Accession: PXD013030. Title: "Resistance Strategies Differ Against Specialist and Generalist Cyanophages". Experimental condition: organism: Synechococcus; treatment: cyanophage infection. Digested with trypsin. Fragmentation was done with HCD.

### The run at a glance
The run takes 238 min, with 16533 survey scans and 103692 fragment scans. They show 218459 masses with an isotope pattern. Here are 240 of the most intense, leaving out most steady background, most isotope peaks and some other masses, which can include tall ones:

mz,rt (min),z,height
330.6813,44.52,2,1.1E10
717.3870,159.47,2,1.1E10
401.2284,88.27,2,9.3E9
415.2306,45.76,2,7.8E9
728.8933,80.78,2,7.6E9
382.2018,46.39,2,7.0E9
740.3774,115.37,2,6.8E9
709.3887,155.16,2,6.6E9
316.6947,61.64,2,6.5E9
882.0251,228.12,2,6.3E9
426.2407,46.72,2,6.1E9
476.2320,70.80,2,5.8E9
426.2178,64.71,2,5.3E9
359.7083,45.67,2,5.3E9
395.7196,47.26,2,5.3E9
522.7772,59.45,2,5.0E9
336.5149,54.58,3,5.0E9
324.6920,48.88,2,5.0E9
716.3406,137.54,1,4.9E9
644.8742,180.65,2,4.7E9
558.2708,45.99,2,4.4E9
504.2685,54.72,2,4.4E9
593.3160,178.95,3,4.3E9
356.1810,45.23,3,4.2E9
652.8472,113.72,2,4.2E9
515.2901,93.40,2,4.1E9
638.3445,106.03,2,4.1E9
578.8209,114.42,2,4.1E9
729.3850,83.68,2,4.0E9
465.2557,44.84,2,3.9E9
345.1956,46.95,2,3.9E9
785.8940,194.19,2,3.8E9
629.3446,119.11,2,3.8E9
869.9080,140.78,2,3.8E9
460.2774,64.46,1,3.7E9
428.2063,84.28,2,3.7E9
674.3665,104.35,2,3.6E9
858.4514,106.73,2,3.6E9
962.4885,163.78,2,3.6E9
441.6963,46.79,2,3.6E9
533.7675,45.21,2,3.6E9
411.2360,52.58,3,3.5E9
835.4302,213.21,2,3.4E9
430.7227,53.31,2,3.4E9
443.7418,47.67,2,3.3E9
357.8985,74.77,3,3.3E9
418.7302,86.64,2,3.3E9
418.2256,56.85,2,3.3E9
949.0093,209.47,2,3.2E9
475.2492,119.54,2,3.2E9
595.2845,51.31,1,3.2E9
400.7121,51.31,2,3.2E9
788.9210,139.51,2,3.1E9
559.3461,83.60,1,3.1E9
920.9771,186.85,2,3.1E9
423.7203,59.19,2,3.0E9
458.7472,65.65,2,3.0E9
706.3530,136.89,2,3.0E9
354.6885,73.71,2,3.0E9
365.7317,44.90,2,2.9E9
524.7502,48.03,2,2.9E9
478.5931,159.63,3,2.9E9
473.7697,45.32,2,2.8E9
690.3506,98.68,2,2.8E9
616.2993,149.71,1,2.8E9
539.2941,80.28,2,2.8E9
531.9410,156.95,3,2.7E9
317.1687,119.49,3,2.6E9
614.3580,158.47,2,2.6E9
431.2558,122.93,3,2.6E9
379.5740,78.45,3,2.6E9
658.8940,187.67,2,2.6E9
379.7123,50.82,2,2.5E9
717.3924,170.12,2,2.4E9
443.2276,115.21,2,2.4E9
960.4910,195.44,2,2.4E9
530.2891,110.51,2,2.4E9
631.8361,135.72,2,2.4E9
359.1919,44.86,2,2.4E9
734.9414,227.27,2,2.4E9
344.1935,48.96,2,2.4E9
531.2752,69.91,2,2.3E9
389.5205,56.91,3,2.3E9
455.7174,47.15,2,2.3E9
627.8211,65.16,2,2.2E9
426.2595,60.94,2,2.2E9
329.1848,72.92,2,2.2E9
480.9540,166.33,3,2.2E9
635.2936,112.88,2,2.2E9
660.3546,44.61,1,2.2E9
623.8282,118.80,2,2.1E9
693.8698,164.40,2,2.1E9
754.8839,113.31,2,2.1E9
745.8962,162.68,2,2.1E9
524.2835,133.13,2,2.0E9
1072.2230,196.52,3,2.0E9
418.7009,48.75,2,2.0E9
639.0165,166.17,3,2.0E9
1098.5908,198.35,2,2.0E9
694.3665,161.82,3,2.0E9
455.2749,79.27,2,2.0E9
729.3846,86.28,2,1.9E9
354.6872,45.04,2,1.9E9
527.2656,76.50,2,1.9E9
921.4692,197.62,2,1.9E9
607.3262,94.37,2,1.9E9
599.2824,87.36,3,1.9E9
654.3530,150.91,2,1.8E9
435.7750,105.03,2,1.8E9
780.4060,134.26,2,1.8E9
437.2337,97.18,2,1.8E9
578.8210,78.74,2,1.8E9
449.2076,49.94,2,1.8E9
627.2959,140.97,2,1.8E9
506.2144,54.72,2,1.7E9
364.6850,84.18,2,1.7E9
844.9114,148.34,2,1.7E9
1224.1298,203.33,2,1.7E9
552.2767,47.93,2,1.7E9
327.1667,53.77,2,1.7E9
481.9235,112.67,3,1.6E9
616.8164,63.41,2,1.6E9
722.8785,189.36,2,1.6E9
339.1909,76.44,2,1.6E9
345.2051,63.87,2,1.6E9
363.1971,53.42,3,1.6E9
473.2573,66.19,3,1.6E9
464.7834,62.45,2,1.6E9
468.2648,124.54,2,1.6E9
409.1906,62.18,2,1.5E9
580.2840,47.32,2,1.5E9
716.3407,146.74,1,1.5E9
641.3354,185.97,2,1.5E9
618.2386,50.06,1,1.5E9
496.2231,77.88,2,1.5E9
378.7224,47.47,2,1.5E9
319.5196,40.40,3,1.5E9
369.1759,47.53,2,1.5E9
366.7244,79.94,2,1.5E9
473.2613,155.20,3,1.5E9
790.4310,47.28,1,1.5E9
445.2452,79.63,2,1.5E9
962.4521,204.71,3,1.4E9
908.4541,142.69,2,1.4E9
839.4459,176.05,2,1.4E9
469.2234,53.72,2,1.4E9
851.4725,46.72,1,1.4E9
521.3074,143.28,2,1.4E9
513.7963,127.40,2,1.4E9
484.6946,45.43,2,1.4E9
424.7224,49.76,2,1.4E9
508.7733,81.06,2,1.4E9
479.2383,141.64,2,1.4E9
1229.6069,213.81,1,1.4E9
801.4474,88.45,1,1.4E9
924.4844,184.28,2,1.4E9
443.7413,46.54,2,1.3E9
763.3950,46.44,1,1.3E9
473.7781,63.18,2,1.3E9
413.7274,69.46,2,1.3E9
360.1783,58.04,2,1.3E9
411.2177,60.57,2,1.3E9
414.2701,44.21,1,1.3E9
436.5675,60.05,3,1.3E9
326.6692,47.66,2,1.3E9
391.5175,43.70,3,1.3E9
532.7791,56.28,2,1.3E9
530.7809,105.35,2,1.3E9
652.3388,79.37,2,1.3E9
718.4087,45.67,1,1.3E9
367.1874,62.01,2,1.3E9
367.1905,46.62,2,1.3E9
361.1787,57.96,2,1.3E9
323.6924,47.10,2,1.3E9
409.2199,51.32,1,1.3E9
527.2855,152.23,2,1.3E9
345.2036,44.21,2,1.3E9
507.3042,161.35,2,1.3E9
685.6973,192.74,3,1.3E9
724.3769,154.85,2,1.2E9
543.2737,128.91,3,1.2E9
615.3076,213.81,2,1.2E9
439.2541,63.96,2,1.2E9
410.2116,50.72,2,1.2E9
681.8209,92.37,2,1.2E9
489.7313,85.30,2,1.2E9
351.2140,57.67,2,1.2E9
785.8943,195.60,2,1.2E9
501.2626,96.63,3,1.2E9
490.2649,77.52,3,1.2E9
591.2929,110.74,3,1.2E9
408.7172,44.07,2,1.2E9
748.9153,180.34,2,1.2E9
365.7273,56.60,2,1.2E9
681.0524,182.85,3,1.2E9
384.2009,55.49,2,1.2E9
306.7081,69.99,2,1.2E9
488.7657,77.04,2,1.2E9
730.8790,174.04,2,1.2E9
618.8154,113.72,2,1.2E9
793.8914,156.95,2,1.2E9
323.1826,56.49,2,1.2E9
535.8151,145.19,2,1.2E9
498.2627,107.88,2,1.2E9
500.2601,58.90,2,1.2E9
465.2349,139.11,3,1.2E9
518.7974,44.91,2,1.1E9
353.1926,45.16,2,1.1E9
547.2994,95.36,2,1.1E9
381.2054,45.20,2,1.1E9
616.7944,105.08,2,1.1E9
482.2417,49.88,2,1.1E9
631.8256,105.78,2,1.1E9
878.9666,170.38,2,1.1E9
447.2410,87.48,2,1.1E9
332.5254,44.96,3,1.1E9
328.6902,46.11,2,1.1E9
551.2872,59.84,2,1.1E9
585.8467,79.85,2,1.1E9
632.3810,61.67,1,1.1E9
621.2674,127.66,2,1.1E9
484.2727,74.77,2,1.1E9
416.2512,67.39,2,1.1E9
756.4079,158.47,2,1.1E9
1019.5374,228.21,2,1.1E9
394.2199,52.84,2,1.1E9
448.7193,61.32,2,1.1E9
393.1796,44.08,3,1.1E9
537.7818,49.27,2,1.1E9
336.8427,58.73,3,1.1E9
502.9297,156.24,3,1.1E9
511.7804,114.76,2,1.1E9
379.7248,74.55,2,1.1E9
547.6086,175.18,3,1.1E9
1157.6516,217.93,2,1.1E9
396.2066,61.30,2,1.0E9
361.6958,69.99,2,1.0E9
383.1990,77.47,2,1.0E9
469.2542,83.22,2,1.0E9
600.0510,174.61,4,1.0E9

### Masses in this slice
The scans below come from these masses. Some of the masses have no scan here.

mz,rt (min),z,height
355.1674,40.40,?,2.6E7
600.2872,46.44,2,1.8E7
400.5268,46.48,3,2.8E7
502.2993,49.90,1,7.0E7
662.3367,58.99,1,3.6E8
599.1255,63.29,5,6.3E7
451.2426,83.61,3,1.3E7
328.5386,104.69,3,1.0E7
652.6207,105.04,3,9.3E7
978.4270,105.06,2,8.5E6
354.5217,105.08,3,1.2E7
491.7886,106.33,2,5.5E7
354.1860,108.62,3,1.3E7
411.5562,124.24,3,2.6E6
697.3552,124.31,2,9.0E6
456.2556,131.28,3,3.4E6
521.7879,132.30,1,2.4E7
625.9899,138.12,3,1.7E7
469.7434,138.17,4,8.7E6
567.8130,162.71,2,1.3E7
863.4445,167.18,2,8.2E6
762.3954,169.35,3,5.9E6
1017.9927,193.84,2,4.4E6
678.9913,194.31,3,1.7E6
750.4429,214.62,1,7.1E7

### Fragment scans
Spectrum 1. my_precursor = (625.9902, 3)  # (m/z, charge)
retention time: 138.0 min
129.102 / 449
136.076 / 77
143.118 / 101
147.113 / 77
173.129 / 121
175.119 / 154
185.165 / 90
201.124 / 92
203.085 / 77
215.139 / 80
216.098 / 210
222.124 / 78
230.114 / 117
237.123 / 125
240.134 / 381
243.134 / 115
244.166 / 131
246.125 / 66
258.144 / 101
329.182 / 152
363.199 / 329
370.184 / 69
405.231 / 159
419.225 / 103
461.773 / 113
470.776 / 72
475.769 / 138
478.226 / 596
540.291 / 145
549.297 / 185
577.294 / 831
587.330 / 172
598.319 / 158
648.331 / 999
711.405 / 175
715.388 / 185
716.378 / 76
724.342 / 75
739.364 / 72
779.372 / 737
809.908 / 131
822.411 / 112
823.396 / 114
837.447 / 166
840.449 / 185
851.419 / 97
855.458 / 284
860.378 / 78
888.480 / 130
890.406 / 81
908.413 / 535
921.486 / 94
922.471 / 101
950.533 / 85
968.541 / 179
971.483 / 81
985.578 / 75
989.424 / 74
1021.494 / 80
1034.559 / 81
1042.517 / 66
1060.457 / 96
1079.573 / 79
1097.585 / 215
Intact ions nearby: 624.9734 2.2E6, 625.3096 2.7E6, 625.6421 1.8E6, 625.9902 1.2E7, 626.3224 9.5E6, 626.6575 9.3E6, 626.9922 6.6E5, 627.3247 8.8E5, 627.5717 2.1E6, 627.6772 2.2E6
Peptide: EKPKGDSLLEMAVDTSR, 99%
Explained peaks: 173.13 int(SL-CO), 175.12 y1, 201.12 int(SL), 203.09 int(MA), 215.14 int(LE-CO), 240.13 b2-H2O, 243.13 int(LE), 258.14 b2, 363.20 y3, 419.23 b8-H2O++, 475.77 b9-H2O++, 478.23 y4, 540.29 b10-H2O++, 549.30 b10++, 577.29 y5, 598.32 int(PKGDSL), 648.33 y6, 779.37 y7, 809.91 y15++, 837.45 b8-H2O, 851.42 b16++, 855.46 b8, 890.41 y8-H2O, 908.41 y8, 950.53 b9-H2O, 968.54 b9, 1021.49 y9, 1079.57 b10-H2O, 1097.59 b10

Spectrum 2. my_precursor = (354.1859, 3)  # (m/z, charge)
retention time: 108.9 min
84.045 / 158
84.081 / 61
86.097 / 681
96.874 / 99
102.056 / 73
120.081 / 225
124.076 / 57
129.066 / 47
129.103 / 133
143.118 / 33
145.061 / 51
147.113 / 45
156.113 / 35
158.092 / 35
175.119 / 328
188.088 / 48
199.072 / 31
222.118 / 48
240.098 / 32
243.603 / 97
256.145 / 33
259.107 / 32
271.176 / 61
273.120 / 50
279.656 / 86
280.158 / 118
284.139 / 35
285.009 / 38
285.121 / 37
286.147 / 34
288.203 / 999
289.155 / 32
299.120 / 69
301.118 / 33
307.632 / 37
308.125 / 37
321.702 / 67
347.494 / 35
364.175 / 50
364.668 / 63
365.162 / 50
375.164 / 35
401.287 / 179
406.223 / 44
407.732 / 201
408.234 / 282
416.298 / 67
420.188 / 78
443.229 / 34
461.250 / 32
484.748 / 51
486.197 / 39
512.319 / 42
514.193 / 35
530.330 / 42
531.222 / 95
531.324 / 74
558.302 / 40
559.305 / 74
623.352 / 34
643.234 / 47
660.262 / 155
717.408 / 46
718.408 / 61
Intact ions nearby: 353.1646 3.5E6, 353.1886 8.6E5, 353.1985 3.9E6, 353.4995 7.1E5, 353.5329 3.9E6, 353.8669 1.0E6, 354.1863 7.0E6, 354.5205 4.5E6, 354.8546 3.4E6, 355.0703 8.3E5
Peptide: QWSEEILR, 98%
Explained peaks: 84.05 imm(E-H2O), 86.10 imm(L/I), 102.06 imm(E), 158.09 y1-NH3, 175.12 y1, 271.18 y2-NH3, 288.20 y2, 401.29 y3, 512.32 y4-H2O, 514.19 b4-NH3, 530.33 y4, 531.22 b4, 643.23 b5-NH3, 660.26 b5

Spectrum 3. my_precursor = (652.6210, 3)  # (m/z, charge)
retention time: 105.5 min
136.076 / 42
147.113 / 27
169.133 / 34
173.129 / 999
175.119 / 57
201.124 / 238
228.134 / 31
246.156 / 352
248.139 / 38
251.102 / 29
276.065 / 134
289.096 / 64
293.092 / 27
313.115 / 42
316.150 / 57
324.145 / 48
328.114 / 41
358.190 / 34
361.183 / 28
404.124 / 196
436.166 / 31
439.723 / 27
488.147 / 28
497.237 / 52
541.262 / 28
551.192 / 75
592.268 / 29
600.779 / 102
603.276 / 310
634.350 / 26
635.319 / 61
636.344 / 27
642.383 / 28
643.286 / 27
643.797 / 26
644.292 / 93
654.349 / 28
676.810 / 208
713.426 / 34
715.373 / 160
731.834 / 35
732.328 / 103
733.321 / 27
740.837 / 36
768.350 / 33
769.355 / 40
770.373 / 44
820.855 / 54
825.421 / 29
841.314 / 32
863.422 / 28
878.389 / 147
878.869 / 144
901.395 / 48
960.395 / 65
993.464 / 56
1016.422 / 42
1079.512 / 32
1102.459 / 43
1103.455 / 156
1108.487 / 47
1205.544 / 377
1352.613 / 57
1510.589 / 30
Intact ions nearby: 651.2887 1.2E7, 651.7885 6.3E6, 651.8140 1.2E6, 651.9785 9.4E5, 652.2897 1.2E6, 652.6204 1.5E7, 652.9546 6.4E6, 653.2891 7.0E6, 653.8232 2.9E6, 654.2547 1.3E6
Peptide: TVDC[Carbamidomethyl]QFPDDYPKEDAR, 99%
Explained peaks: 136.08 imm(Y), 173.13 a2, 175.12 y1, 201.12 b2, 246.16 y2, 276.07 int(DC[Carbamidomethyl]), 289.10 int(C[Carbamidomethyl]Q), 316.15 b3, 328.11 int(PDD), 358.19 y6++, 361.18 y3, 404.12 int(DC[Carbamidomethyl]Q), 436.17 int(C[Carbamidomethyl]QF), 439.72 y7++, 497.24 y8++, 541.26 int(PKEDA), 551.19 int(DC[Carbamidomethyl]QF), 603.28 y10++, 676.81 y11++, 715.37 y6, 731.83 y12-H2O++, 732.33 y12-NH3++, 740.84 y12++, 820.86 y13++, 993.46 y8, 1108.49 y9, 1205.54 y10, 1352.61 y11

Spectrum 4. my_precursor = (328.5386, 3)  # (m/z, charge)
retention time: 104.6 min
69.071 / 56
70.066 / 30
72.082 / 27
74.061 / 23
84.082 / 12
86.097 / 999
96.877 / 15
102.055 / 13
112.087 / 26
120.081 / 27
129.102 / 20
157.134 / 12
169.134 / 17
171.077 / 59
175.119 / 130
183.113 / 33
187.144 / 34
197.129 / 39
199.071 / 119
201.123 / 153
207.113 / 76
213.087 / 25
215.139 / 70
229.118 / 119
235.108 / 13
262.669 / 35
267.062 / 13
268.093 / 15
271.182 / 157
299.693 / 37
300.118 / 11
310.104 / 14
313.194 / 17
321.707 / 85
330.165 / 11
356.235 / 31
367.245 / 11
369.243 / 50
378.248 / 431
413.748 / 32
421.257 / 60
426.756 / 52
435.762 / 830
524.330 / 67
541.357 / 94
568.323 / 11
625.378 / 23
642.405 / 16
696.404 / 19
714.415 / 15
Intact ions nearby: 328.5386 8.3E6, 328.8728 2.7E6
Peptide: IDLTPLRR, 99%
Explained peaks: 70.07 imm(P), 74.06 imm(T), 86.10 imm(L/I), 112.09 imm(R-NH3), 175.12 y1, 187.14 int(LT-CO), 197.13 int(LT-H2O), 201.12 a2, 215.14 int(LT), 229.12 b2, 262.67 y4-NH3++, 271.18 y4++, 313.19 y5-NH3++, 321.71 y5++, 330.17 int(DLT), 367.25 int(PLR), 369.24 y6-H2O++, 378.25 y6++, 426.76 y7-H2O++, 435.76 y7++, 524.33 y4-NH3, 541.36 y4, 625.38 y5-NH3, 642.41 y5

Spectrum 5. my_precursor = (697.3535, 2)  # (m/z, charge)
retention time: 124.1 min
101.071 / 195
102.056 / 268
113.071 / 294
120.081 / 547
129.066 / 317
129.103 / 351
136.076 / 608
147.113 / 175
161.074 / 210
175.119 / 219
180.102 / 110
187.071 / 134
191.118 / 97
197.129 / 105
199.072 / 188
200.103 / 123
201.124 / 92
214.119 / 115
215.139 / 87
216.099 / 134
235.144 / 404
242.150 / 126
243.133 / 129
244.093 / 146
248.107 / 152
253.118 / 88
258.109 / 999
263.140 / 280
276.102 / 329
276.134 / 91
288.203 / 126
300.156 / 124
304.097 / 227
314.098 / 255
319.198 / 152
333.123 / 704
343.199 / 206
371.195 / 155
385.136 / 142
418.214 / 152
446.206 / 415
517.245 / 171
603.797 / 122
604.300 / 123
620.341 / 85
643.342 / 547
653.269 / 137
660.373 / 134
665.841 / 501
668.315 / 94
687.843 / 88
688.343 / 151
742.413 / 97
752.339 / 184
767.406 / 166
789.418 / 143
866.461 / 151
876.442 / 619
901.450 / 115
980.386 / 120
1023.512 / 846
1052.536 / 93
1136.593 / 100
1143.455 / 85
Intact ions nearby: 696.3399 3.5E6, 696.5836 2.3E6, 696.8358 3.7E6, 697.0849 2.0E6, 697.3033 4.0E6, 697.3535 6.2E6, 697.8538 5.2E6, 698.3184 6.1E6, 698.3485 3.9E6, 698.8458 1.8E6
Peptide: AGEIFSENNLTAK, 99%
Explained peaks: 101.07 a2, 102.06 imm(E), 120.08 imm(F), 129.07 b2, 129.10 y1-H2O, 147.11 y1, 201.12 y2-NH3, 258.11 b3, 300.16 int(GEI), 319.20 y3, 343.20 a4, 371.20 b4, 643.34 y6-NH3, 660.37 y6, 688.34 p-H2O++, 789.42 y7, 876.44 y8, 1023.51 y9, 1136.59 y10

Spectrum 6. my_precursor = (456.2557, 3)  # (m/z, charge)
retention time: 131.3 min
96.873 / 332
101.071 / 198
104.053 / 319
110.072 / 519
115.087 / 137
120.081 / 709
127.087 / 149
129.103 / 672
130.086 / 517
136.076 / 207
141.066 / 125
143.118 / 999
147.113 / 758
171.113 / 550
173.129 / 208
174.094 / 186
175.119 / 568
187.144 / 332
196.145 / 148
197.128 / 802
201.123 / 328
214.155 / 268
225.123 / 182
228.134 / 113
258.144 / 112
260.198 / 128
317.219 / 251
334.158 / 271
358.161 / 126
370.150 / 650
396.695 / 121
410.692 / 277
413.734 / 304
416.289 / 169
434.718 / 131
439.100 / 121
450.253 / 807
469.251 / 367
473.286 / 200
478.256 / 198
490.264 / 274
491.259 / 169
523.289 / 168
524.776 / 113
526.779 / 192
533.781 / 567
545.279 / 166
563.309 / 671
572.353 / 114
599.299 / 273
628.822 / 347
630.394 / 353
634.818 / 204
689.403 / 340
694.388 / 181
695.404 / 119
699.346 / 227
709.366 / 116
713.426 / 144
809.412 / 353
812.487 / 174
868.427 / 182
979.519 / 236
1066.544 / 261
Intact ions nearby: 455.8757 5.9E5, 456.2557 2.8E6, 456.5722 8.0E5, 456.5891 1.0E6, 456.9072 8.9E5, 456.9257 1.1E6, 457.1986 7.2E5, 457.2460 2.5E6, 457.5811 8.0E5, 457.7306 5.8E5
Peptide: QLGIEHC[Carbamidomethyl]LVGIK, 99%
Explained peaks: 101.07 a1, 110.07 imm(H), 129.10 y1-H2O, 130.09 y1-NH3, 147.11 y1, 214.16 a2, 225.12 b2-NH3, 260.20 y2, 317.22 y3, 410.69 b7-H2O++, 413.73 y7++, 416.29 y4, 450.25 p-H2O+++, 469.25 y8-H2O++, 478.26 y8++, 523.29 b5-H2O, 545.28 b10-H2O++, 563.31 y10++, 689.40 y6

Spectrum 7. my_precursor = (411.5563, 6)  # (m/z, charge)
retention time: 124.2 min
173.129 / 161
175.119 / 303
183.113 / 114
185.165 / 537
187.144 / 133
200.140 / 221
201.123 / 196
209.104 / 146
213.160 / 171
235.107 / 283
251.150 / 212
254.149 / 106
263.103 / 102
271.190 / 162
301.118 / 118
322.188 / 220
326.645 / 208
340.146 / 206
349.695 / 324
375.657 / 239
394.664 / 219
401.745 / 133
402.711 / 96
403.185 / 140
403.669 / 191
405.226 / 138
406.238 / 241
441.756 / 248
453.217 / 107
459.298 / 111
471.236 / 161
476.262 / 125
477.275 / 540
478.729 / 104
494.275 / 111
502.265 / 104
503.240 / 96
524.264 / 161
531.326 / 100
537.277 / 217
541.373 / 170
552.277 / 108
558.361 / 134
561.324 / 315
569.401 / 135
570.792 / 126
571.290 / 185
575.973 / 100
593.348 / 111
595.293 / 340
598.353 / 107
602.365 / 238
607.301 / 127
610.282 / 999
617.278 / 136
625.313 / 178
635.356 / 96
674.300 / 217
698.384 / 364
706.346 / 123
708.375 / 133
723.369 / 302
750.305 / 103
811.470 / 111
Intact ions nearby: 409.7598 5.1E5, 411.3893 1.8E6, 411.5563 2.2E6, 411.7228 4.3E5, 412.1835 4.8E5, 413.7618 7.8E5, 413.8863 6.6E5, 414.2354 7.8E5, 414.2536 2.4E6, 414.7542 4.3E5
Peptide: MAHLATIGAHHVN[Deamidated]GVAALHSDLVK at M+1, 90%
Explained peaks: 322.19 int(AHL), 340.15 b3, 349.70 y6++, 403.19 int(GAHH), 406.24 y7++, 441.76 y8++, 471.24 b14+++, 477.28 y9++, 502.27 b10++, 524.26 b5, 561.32 y5, 570.79 b11++, 571.29 b11++ 13C, 575.97 y17+++, 607.30 b6-H2O, 625.31 b6, 698.38 y6, 706.35 b14++, 811.47 y7

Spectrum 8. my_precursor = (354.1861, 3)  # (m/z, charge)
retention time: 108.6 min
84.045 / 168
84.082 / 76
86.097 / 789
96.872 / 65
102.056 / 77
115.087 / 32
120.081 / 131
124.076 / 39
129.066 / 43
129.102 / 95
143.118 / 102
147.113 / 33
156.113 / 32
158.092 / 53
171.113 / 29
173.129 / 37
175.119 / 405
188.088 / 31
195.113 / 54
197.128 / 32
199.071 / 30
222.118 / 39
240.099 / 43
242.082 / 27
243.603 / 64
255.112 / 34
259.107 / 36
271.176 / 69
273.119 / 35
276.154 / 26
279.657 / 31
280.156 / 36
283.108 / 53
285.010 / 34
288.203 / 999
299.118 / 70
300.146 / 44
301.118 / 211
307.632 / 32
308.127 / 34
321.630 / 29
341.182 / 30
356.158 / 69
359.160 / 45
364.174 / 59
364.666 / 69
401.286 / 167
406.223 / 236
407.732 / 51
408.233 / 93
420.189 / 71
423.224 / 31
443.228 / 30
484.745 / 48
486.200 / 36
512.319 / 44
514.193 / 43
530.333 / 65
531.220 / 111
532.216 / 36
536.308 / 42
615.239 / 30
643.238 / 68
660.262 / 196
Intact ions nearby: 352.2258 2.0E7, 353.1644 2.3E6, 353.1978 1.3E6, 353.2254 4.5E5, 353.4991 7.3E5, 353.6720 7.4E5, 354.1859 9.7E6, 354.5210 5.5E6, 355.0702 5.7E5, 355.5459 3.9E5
The same precursor as scan 2 and at about the same time. Shared peaks include scan 2's b4, b5, y1, y2, y3 and y4.
Peptide: QWSEEILR, 98%
Explained peaks: 84.05 imm(E-H2O), 86.10 imm(L/I), 102.06 imm(E), 158.09 y1-NH3, 175.12 y1, 271.18 y2-NH3, 288.20 y2, 401.29 y3, 512.32 y4-H2O, 514.19 b4-NH3, 530.33 y4, 531.22 b4, 643.24 b5-NH3, 660.26 b5

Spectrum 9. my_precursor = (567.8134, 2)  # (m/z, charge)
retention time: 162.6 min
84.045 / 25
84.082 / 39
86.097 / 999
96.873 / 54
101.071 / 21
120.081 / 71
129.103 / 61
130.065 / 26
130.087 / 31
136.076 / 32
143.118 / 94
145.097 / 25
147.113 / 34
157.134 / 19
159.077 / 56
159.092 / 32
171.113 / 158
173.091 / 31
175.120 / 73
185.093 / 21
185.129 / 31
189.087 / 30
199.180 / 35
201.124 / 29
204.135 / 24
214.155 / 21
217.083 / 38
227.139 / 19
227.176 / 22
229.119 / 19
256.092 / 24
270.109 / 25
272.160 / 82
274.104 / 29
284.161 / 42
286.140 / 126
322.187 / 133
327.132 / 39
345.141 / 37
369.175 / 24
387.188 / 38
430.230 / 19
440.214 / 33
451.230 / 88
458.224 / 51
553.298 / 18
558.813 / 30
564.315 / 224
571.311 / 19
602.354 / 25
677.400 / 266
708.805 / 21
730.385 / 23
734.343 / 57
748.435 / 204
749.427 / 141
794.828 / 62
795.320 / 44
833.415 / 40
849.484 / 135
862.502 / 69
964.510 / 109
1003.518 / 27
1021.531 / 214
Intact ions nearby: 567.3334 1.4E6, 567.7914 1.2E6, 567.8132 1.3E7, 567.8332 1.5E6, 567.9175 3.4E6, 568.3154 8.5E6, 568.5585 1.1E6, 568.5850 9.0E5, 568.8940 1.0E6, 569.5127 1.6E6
Peptide: LGDTALLEFR, 99%
Explained peaks: 84.05 imm(E-H2O), 86.10 imm(L/I), 120.08 imm(F), 143.12 a2, 145.10 int(TA-CO), 157.13 int(AL-CO), 171.11 b2, 173.09 int(TA), 175.12 y1, 185.13 int(AL), 189.09 int(DT-CO), 199.18 int(LL-CO), 217.08 int(DT), 227.18 int(LL), 256.09 int(GDT-H2O), 274.10 int(GDT), 286.14 b3, 322.19 y2, 345.14 int(GDTA), 369.18 b4-H2O, 387.19 b4, 430.23 a5, 440.21 b5-H2O, 451.23 y3, 458.22 b5, 553.30 b6-H2O, 564.32 y4, 571.31 b6, 677.40 y5, 748.44 y6, 849.48 y7, 964.51 y8, 1003.52 y9-H2O, 1021.53 y9

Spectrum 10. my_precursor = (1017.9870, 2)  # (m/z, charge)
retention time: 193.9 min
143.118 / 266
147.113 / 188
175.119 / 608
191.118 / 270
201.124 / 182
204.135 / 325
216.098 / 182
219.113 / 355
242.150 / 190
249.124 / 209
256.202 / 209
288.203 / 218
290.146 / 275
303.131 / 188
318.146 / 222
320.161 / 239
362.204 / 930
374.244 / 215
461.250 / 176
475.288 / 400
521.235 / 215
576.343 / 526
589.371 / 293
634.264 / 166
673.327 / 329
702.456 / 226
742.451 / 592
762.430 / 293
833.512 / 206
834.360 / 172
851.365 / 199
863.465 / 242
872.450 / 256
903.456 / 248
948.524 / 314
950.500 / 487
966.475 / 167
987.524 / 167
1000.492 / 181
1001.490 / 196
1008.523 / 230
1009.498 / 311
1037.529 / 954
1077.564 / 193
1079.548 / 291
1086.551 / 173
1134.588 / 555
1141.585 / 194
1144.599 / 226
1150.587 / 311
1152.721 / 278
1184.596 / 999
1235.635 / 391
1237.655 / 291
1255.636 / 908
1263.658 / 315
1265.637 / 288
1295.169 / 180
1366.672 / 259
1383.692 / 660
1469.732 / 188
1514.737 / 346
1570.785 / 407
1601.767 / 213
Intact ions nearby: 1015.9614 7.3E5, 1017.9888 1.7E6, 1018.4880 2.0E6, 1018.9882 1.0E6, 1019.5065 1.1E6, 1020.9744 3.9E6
Peptide: AFTNSMQAFSSTWTLGTGK, 99%
Explained peaks: 147.11 y1, 191.12 a2, 204.14 y2, 216.10 int(TN), 219.11 b2, 249.12 int(FT), 303.13 int(TNS), 320.16 b3, 362.20 y4, 475.29 y5, 521.24 b5, 576.34 y6, 634.26 b6-H2O, 863.47 y8, 950.50 y9, 1037.53 y10, 1184.60 y11, 1255.64 y12, 1366.67 y13-NH3, 1383.69 y13, 1514.74 y14, 1601.77 y15

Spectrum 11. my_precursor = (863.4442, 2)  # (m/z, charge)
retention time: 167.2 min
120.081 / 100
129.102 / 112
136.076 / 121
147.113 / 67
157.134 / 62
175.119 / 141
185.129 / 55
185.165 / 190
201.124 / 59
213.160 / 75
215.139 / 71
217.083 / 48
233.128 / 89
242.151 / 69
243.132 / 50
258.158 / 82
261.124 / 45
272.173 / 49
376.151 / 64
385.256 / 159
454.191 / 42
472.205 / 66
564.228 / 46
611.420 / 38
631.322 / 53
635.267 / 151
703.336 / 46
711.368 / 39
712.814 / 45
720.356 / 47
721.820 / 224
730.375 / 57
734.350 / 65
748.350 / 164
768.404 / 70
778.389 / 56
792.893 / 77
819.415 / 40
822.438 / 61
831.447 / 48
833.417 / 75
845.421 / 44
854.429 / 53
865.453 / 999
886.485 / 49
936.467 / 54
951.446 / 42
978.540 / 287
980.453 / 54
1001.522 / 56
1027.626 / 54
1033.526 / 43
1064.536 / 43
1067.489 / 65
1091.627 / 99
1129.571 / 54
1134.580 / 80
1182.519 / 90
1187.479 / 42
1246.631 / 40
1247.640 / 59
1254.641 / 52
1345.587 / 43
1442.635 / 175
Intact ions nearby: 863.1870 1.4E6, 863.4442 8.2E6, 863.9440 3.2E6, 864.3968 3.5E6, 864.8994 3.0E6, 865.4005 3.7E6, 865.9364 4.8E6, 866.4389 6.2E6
Peptide: ALDGDYILPGPGGDPIR, 99%
Explained peaks: 136.08 imm(Y), 157.13 a2, 175.12 y1, 185.13 b2, 385.26 y3, 454.19 b5-H2O, 472.21 b5, 635.27 b6, 720.36 a7, 748.35 b7, 768.40 y8, 819.42 y16-NH3++, 865.45 y9, 978.54 y10, 1091.63 y11

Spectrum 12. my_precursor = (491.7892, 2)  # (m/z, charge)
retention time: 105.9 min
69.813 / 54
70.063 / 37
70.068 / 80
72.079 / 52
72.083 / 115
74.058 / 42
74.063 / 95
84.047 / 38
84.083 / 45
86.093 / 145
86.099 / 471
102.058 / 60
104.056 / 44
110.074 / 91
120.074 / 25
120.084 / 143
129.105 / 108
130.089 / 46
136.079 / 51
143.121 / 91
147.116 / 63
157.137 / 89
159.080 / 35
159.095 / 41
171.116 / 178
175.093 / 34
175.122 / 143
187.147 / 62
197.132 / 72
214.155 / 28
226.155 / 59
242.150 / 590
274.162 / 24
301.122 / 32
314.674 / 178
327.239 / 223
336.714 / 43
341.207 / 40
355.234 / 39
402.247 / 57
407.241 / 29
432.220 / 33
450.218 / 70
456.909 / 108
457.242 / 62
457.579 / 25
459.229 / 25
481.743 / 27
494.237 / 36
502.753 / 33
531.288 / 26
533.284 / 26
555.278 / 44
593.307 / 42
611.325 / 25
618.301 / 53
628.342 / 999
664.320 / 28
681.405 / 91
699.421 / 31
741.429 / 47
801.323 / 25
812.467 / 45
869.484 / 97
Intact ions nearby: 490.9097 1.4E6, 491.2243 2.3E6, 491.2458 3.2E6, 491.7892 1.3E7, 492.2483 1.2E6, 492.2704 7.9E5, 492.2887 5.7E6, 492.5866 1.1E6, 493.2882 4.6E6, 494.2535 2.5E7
Peptide: IGAIPEGGLR, 99%
Explained peaks: 70.06 imm(P), 86.10 imm(L/I), 171.12 b2, 175.12 y1, 214.16 a3, 242.15 b3, 314.67 y6++, 327.24 a4, 355.23 b4, 402.25 y4, 531.29 y5, 611.33 y6-NH3, 628.34 y6, 741.43 y7, 812.47 y8, 869.48 y9

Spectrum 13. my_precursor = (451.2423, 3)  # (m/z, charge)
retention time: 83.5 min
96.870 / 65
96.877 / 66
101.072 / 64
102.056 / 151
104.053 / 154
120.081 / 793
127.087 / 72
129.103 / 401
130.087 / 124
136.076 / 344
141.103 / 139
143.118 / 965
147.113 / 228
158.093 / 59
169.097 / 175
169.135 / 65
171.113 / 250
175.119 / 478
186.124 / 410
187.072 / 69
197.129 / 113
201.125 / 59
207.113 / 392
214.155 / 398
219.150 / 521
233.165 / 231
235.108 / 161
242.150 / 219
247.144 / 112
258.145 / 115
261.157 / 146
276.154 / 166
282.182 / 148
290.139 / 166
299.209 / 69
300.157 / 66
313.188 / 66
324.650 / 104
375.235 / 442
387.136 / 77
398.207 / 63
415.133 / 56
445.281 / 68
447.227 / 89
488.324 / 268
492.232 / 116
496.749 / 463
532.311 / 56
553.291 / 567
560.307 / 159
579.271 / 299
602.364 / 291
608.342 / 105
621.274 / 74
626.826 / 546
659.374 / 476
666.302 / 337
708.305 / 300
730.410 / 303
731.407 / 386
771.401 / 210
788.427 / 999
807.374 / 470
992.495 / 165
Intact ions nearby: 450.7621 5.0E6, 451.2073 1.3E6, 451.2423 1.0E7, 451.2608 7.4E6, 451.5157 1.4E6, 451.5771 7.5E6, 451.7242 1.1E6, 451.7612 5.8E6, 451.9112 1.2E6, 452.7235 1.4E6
Peptide: VFIK[Carbamidomethyl]VSESEEK, 75% or something unlisted, 25%
Explained peaks: 102.06 imm(E), 120.08 imm(F), 129.10 y1-H2O, 130.09 y1-NH3, 147.11 y1, 219.15 a2, 247.14 b2, 258.15 y2-H2O, 276.15 y2, 492.23 y4, 496.75 y8++, 553.29 y9++, 621.27 y5, 626.83 y10++, 708.31 y6, 807.37 y7, 992.50 y8

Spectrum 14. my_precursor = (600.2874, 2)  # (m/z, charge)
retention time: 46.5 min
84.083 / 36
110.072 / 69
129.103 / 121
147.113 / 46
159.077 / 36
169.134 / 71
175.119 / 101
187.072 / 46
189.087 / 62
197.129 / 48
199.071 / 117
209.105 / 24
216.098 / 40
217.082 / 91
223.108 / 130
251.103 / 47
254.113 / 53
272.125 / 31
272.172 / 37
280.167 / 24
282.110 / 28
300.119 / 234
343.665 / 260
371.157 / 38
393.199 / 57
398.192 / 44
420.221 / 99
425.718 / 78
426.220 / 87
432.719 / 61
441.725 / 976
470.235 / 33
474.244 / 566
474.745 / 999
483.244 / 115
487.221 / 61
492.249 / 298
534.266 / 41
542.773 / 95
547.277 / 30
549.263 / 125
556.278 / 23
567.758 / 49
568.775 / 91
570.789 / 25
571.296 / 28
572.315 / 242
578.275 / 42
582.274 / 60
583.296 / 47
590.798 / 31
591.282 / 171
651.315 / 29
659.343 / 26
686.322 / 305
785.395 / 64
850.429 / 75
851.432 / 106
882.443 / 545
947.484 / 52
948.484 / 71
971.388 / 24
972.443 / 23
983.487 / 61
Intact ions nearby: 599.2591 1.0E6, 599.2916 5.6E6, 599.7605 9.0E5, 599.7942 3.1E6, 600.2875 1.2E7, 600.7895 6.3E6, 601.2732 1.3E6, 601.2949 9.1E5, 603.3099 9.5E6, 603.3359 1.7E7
Peptide: DTTPVHESASR, 99%
Explained peaks: 110.07 imm(H), 159.08 int(SA), 169.13 int(PV-CO), 175.12 y1, 189.09 a2, 197.13 int(PV), 199.07 b2-H2O, 217.08 b2, 300.12 b3-H2O, 343.67 y6++, 393.20 y7++, 420.22 y4, 432.72 y8-H2O++, 441.73 y8++, 483.24 y9-H2O++, 492.25 y9++, 542.77 y10++, 549.26 y5, 591.28 p-H2O++, 651.32 b6, 686.32 y6, 785.40 y7, 882.44 y8, 983.49 y9

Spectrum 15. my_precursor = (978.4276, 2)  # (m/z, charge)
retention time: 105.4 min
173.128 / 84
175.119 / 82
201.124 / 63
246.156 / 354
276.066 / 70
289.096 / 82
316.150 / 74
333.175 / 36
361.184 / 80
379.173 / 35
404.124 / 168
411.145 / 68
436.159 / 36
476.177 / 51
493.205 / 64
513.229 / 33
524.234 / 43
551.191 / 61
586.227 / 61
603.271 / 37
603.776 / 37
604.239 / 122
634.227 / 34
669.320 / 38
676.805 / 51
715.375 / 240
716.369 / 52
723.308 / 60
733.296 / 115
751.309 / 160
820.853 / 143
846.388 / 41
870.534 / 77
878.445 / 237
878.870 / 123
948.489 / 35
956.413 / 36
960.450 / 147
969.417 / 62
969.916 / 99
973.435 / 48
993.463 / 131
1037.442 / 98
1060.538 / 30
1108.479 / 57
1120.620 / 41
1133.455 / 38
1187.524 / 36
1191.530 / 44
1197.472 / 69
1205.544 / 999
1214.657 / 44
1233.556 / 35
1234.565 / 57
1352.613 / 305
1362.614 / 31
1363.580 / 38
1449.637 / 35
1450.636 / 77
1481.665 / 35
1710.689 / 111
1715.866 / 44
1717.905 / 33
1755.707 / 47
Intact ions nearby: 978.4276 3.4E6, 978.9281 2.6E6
The same neutral mass as scan 3, in a different charge state and at about the same time. Recurring here: that scan's y6, y8, y9, y10, y10++, y11, y11++ and y13++.
Peptide: TVDC[Carbamidomethyl]QFPDDYPKEDAR, 99%
Explained peaks: 173.13 a2, 175.12 y1, 201.12 b2, 246.16 y2, 276.07 int(DC[Carbamidomethyl]), 289.10 int(C[Carbamidomethyl]Q), 316.15 b3, 361.18 y3, 404.12 int(DC[Carbamidomethyl]Q), 476.18 b4, 551.19 int(DC[Carbamidomethyl]QF), 586.23 b5-H2O, 603.27 y10++, 603.78 y10++ 13C, 604.24 b5, 676.81 y11++, 715.38 y6, 723.31 a6, 733.30 b6-H2O, 751.31 b6, 820.85 y13++, 878.45 y7, 969.42 p-H2O++, 969.92 p-NH3++, 993.46 y8, 1108.48 y9, 1187.52 y10-H2O, 1205.54 y10, 1352.61 y11, 1710.69 b14

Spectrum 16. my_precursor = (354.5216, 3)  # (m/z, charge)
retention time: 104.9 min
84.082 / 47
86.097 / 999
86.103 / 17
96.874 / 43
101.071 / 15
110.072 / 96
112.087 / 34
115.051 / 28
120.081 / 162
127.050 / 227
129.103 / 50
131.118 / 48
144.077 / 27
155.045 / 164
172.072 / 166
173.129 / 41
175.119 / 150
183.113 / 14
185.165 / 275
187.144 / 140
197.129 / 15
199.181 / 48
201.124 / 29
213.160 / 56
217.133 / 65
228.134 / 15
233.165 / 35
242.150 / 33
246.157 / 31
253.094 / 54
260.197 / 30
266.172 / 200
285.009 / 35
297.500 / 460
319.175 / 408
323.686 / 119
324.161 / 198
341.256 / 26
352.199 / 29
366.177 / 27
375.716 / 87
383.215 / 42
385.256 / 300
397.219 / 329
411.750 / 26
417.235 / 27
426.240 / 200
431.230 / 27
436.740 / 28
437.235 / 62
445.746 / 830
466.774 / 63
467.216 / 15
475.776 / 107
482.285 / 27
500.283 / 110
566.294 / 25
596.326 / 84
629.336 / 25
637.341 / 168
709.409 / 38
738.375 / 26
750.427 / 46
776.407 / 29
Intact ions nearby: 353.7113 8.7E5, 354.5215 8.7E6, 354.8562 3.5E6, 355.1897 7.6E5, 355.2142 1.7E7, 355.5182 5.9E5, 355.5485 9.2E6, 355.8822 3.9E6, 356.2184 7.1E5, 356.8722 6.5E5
Peptide: GNPFDSLRR, 99%
Explained peaks: 86.10 imm(L/I), 112.09 imm(R-NH3), 120.08 imm(F), 144.08 a2, 155.05 b2-NH3, 172.07 b2, 173.13 int(SL-CO), 175.12 y1, 183.11 int(SL-H2O), 201.12 int(SL), 266.17 y4++, 297.50 y7+++, 323.69 y5++, 397.22 y6++, 436.74 y7-H2O++, 437.24 y7-NH3++, 445.75 y7++, 629.34 y5-NH3, 776.41 y6-NH3
Probably mixed in: LQILNVHAR (3+, m/z 355.22): 242.15 b2, 246.16 y2, 383.22 y3, 482.29 y4, 596.33 y5, 709.41 y6

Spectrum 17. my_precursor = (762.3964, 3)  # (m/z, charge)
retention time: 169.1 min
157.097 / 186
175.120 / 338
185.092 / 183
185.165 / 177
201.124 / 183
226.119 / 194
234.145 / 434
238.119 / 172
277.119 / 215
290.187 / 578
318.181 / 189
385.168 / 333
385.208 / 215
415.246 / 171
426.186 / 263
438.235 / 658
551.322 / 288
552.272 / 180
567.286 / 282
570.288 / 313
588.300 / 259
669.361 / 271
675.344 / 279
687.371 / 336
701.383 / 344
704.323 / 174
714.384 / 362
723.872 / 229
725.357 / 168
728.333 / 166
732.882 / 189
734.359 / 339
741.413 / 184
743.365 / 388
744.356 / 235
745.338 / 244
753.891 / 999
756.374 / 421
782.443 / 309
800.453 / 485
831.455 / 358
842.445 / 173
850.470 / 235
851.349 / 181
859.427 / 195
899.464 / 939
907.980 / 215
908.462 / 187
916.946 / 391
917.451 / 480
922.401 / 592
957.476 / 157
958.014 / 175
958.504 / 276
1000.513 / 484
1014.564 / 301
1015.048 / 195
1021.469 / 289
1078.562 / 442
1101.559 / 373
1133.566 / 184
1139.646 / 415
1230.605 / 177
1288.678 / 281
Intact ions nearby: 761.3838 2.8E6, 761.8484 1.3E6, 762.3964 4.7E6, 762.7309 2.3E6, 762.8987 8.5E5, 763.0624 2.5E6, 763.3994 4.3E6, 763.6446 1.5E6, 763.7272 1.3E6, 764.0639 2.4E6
Peptide: VGSGSTVVLPSAETTGQYIGFSK, 99%
Explained peaks: 157.10 b2, 226.12 b3-H2O, 234.15 y2, 318.18 int(IGF), 438.24 y4, 551.32 y5, 570.29 b7-H2O, 588.30 b7, 669.36 b8-H2O, 687.37 b8, 714.38 y6, 734.36 y14-H2O++, 743.37 y14++, 782.44 b9-H2O, 800.45 b9, 842.45 y7, 899.46 y8, 1000.51 y9, 1101.56 y10, 1230.61 y11

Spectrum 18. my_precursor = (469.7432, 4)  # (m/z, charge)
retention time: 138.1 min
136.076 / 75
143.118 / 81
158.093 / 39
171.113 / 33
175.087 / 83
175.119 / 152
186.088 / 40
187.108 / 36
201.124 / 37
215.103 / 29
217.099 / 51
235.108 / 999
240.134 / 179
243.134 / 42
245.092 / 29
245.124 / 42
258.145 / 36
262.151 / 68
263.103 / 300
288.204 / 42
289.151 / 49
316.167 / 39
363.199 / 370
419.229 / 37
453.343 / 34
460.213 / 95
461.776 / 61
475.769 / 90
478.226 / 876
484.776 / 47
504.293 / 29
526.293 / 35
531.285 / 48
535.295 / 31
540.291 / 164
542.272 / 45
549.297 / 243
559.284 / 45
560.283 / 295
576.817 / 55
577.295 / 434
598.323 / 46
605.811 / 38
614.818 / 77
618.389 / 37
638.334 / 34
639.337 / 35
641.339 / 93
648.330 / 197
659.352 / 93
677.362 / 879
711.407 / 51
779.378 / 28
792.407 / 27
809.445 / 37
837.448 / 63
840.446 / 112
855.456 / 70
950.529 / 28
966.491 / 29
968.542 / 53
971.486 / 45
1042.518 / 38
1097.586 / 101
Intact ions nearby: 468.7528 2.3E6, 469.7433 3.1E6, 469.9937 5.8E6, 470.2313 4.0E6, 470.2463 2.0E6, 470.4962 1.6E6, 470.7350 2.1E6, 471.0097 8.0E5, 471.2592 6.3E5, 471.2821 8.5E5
Same neutral mass as scan 1, at another charge and at about the same time. The peaks in common include scan 1's b10, b10++, y1, y3, y4, y5, y6 and y7.
Peptide: EKPKGDSLLEMAVDTSR, 99%
Explained peaks: 143.12 int(AV-CO), 158.09 y1-NH3, 171.11 int(AV), 175.12 y1, 187.11 int(VD-CO), 201.12 int(SL), 215.10 int(VD), 240.13 b2-H2O, 243.13 int(LE), 245.12 y2-NH3, 258.15 b2, 262.15 y2, 289.15 y5++, 363.20 y3, 419.23 b8-H2O++, 460.21 y4-H2O, 475.77 b9-H2O++, 478.23 y4, 484.78 b9++, 540.29 b10-H2O++, 549.30 b10++, 559.28 y5-H2O, 577.30 y5, 598.32 int(PKGDSL), 605.81 b11-H2O++, 614.82 b11++, 648.33 y6, 779.38 y7, 837.45 b8-H2O, 855.46 b8, 950.53 b9-H2O, 968.54 b9, 1097.59 b10

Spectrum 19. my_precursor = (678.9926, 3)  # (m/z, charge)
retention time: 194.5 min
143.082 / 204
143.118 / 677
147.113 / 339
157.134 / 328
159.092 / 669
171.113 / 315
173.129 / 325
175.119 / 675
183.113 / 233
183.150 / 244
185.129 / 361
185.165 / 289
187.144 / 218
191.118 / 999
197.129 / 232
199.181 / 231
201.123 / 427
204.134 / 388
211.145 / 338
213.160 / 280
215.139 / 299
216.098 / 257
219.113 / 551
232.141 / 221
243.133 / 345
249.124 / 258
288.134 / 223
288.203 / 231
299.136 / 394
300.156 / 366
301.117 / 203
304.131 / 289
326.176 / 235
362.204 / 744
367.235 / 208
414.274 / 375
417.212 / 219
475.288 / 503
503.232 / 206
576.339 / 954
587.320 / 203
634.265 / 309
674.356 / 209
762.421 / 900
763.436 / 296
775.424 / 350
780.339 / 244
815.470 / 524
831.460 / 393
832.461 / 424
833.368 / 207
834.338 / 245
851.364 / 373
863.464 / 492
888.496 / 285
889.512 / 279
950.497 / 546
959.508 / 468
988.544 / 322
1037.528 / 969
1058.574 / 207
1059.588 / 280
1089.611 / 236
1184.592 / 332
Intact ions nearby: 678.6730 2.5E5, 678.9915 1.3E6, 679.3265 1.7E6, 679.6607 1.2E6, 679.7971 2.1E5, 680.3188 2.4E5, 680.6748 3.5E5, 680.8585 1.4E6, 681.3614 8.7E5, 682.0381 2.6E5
The same neutral mass as scan 10, at another charge. The peaks in common include scan 10's y2, y4, y5, y6, y8, y9, y10 and y11.
Peptide: AFTNSMQAFSSTWTLGTGK, 99%
Explained peaks: 143.12 int(LG-CO), 147.11 y1, 159.09 imm(W), 171.11 int(LG), 187.14 int(TL-CO), 191.12 a2, 197.13 int(TL-H2O), 204.13 y2, 215.14 int(TL), 216.10 int(TN), 219.11 b2, 249.12 int(FT), 288.13 int(TW), 362.20 y4, 475.29 y5, 576.34 y6, 634.27 b6-H2O, 762.42 y7, 780.34 b7, 833.37 b8-H2O, 863.46 y8, 950.50 y9, 1037.53 y10, 1184.59 y11

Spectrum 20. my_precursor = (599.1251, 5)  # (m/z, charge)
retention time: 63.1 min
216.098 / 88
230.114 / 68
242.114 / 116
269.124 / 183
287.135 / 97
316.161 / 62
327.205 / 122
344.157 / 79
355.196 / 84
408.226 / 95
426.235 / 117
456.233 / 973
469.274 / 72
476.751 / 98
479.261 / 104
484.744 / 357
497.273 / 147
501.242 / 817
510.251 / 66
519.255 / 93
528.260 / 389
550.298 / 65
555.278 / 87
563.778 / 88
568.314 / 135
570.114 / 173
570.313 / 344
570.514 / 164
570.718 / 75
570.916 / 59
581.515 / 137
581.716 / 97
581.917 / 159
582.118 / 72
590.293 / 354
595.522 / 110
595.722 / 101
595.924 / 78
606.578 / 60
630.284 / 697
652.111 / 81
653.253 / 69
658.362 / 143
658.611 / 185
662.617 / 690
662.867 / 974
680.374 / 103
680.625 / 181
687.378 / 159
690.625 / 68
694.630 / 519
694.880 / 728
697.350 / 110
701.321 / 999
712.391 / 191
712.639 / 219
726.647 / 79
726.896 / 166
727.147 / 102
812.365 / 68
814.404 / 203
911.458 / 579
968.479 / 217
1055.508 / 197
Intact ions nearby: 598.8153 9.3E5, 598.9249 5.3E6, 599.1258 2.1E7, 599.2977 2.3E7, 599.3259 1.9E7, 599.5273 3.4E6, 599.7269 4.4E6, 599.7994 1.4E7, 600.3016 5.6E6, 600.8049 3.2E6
Peptide: SGAGAPQRPGTGVPQRPGSPGRPTRPGAPAR at M+1, 45% or something unlisted, 55%
Explained peaks: 216.10 b3, 316.16 a5, 344.16 b5, 510.25 b12-H2O++, 519.26 b12++, 568.31 y6, 570.11 y29^5, 570.31 y29^5 13C, 570.51 y29^5 13C2, 570.72 y29^5 13C3, 581.52 y30^5, 581.72 y30^5 13C, 581.92 y30^5 13C2, 582.12 y30^5 13C3, 595.52 p-NH3^5, 595.72 p-NH3^5 13C, 595.92 p-NH3^5 13C2, 680.37 y14-NH3++

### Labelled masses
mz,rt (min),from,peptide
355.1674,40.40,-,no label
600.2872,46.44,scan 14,DTTPVHESASR
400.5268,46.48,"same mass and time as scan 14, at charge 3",DTTPVHESASR
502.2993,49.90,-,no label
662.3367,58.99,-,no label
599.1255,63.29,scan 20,SGAGAPQRPGTGVPQRPGSPGRPTRPGAPAR at M+1 (only a guess)
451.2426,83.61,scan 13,VFIK[Carbamidomethyl]VSESEEK (uncertain)
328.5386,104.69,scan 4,IDLTPLRR
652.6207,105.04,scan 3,TVDC[Carbamidomethyl]QFPDDYPKEDAR
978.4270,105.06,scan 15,TVDC[Carbamidomethyl]QFPDDYPKEDAR
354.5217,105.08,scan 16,GNPFDSLRR
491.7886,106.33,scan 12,IGAIPEGGLR
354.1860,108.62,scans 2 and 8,QWSEEILR
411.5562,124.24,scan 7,MAHLATIGAHHVN[Deamidated]GVAALHSDLVK at M+1
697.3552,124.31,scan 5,AGEIFSENNLTAK
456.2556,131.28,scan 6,QLGIEHC[Carbamidomethyl]LVGIK
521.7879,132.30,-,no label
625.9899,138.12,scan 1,EKPKGDSLLEMAVDTSR
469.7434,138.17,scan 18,EKPKGDSLLEMAVDTSR
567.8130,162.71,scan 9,LGDTALLEFR
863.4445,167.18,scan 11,ALDGDYILPGPGGDPIR
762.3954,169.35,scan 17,VGSGSTVVLPSAETTGQYIGFSK
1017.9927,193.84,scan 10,AFTNSMQAFSSTWTLGTGK
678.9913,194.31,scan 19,AFTNSMQAFSSTWTLGTGK
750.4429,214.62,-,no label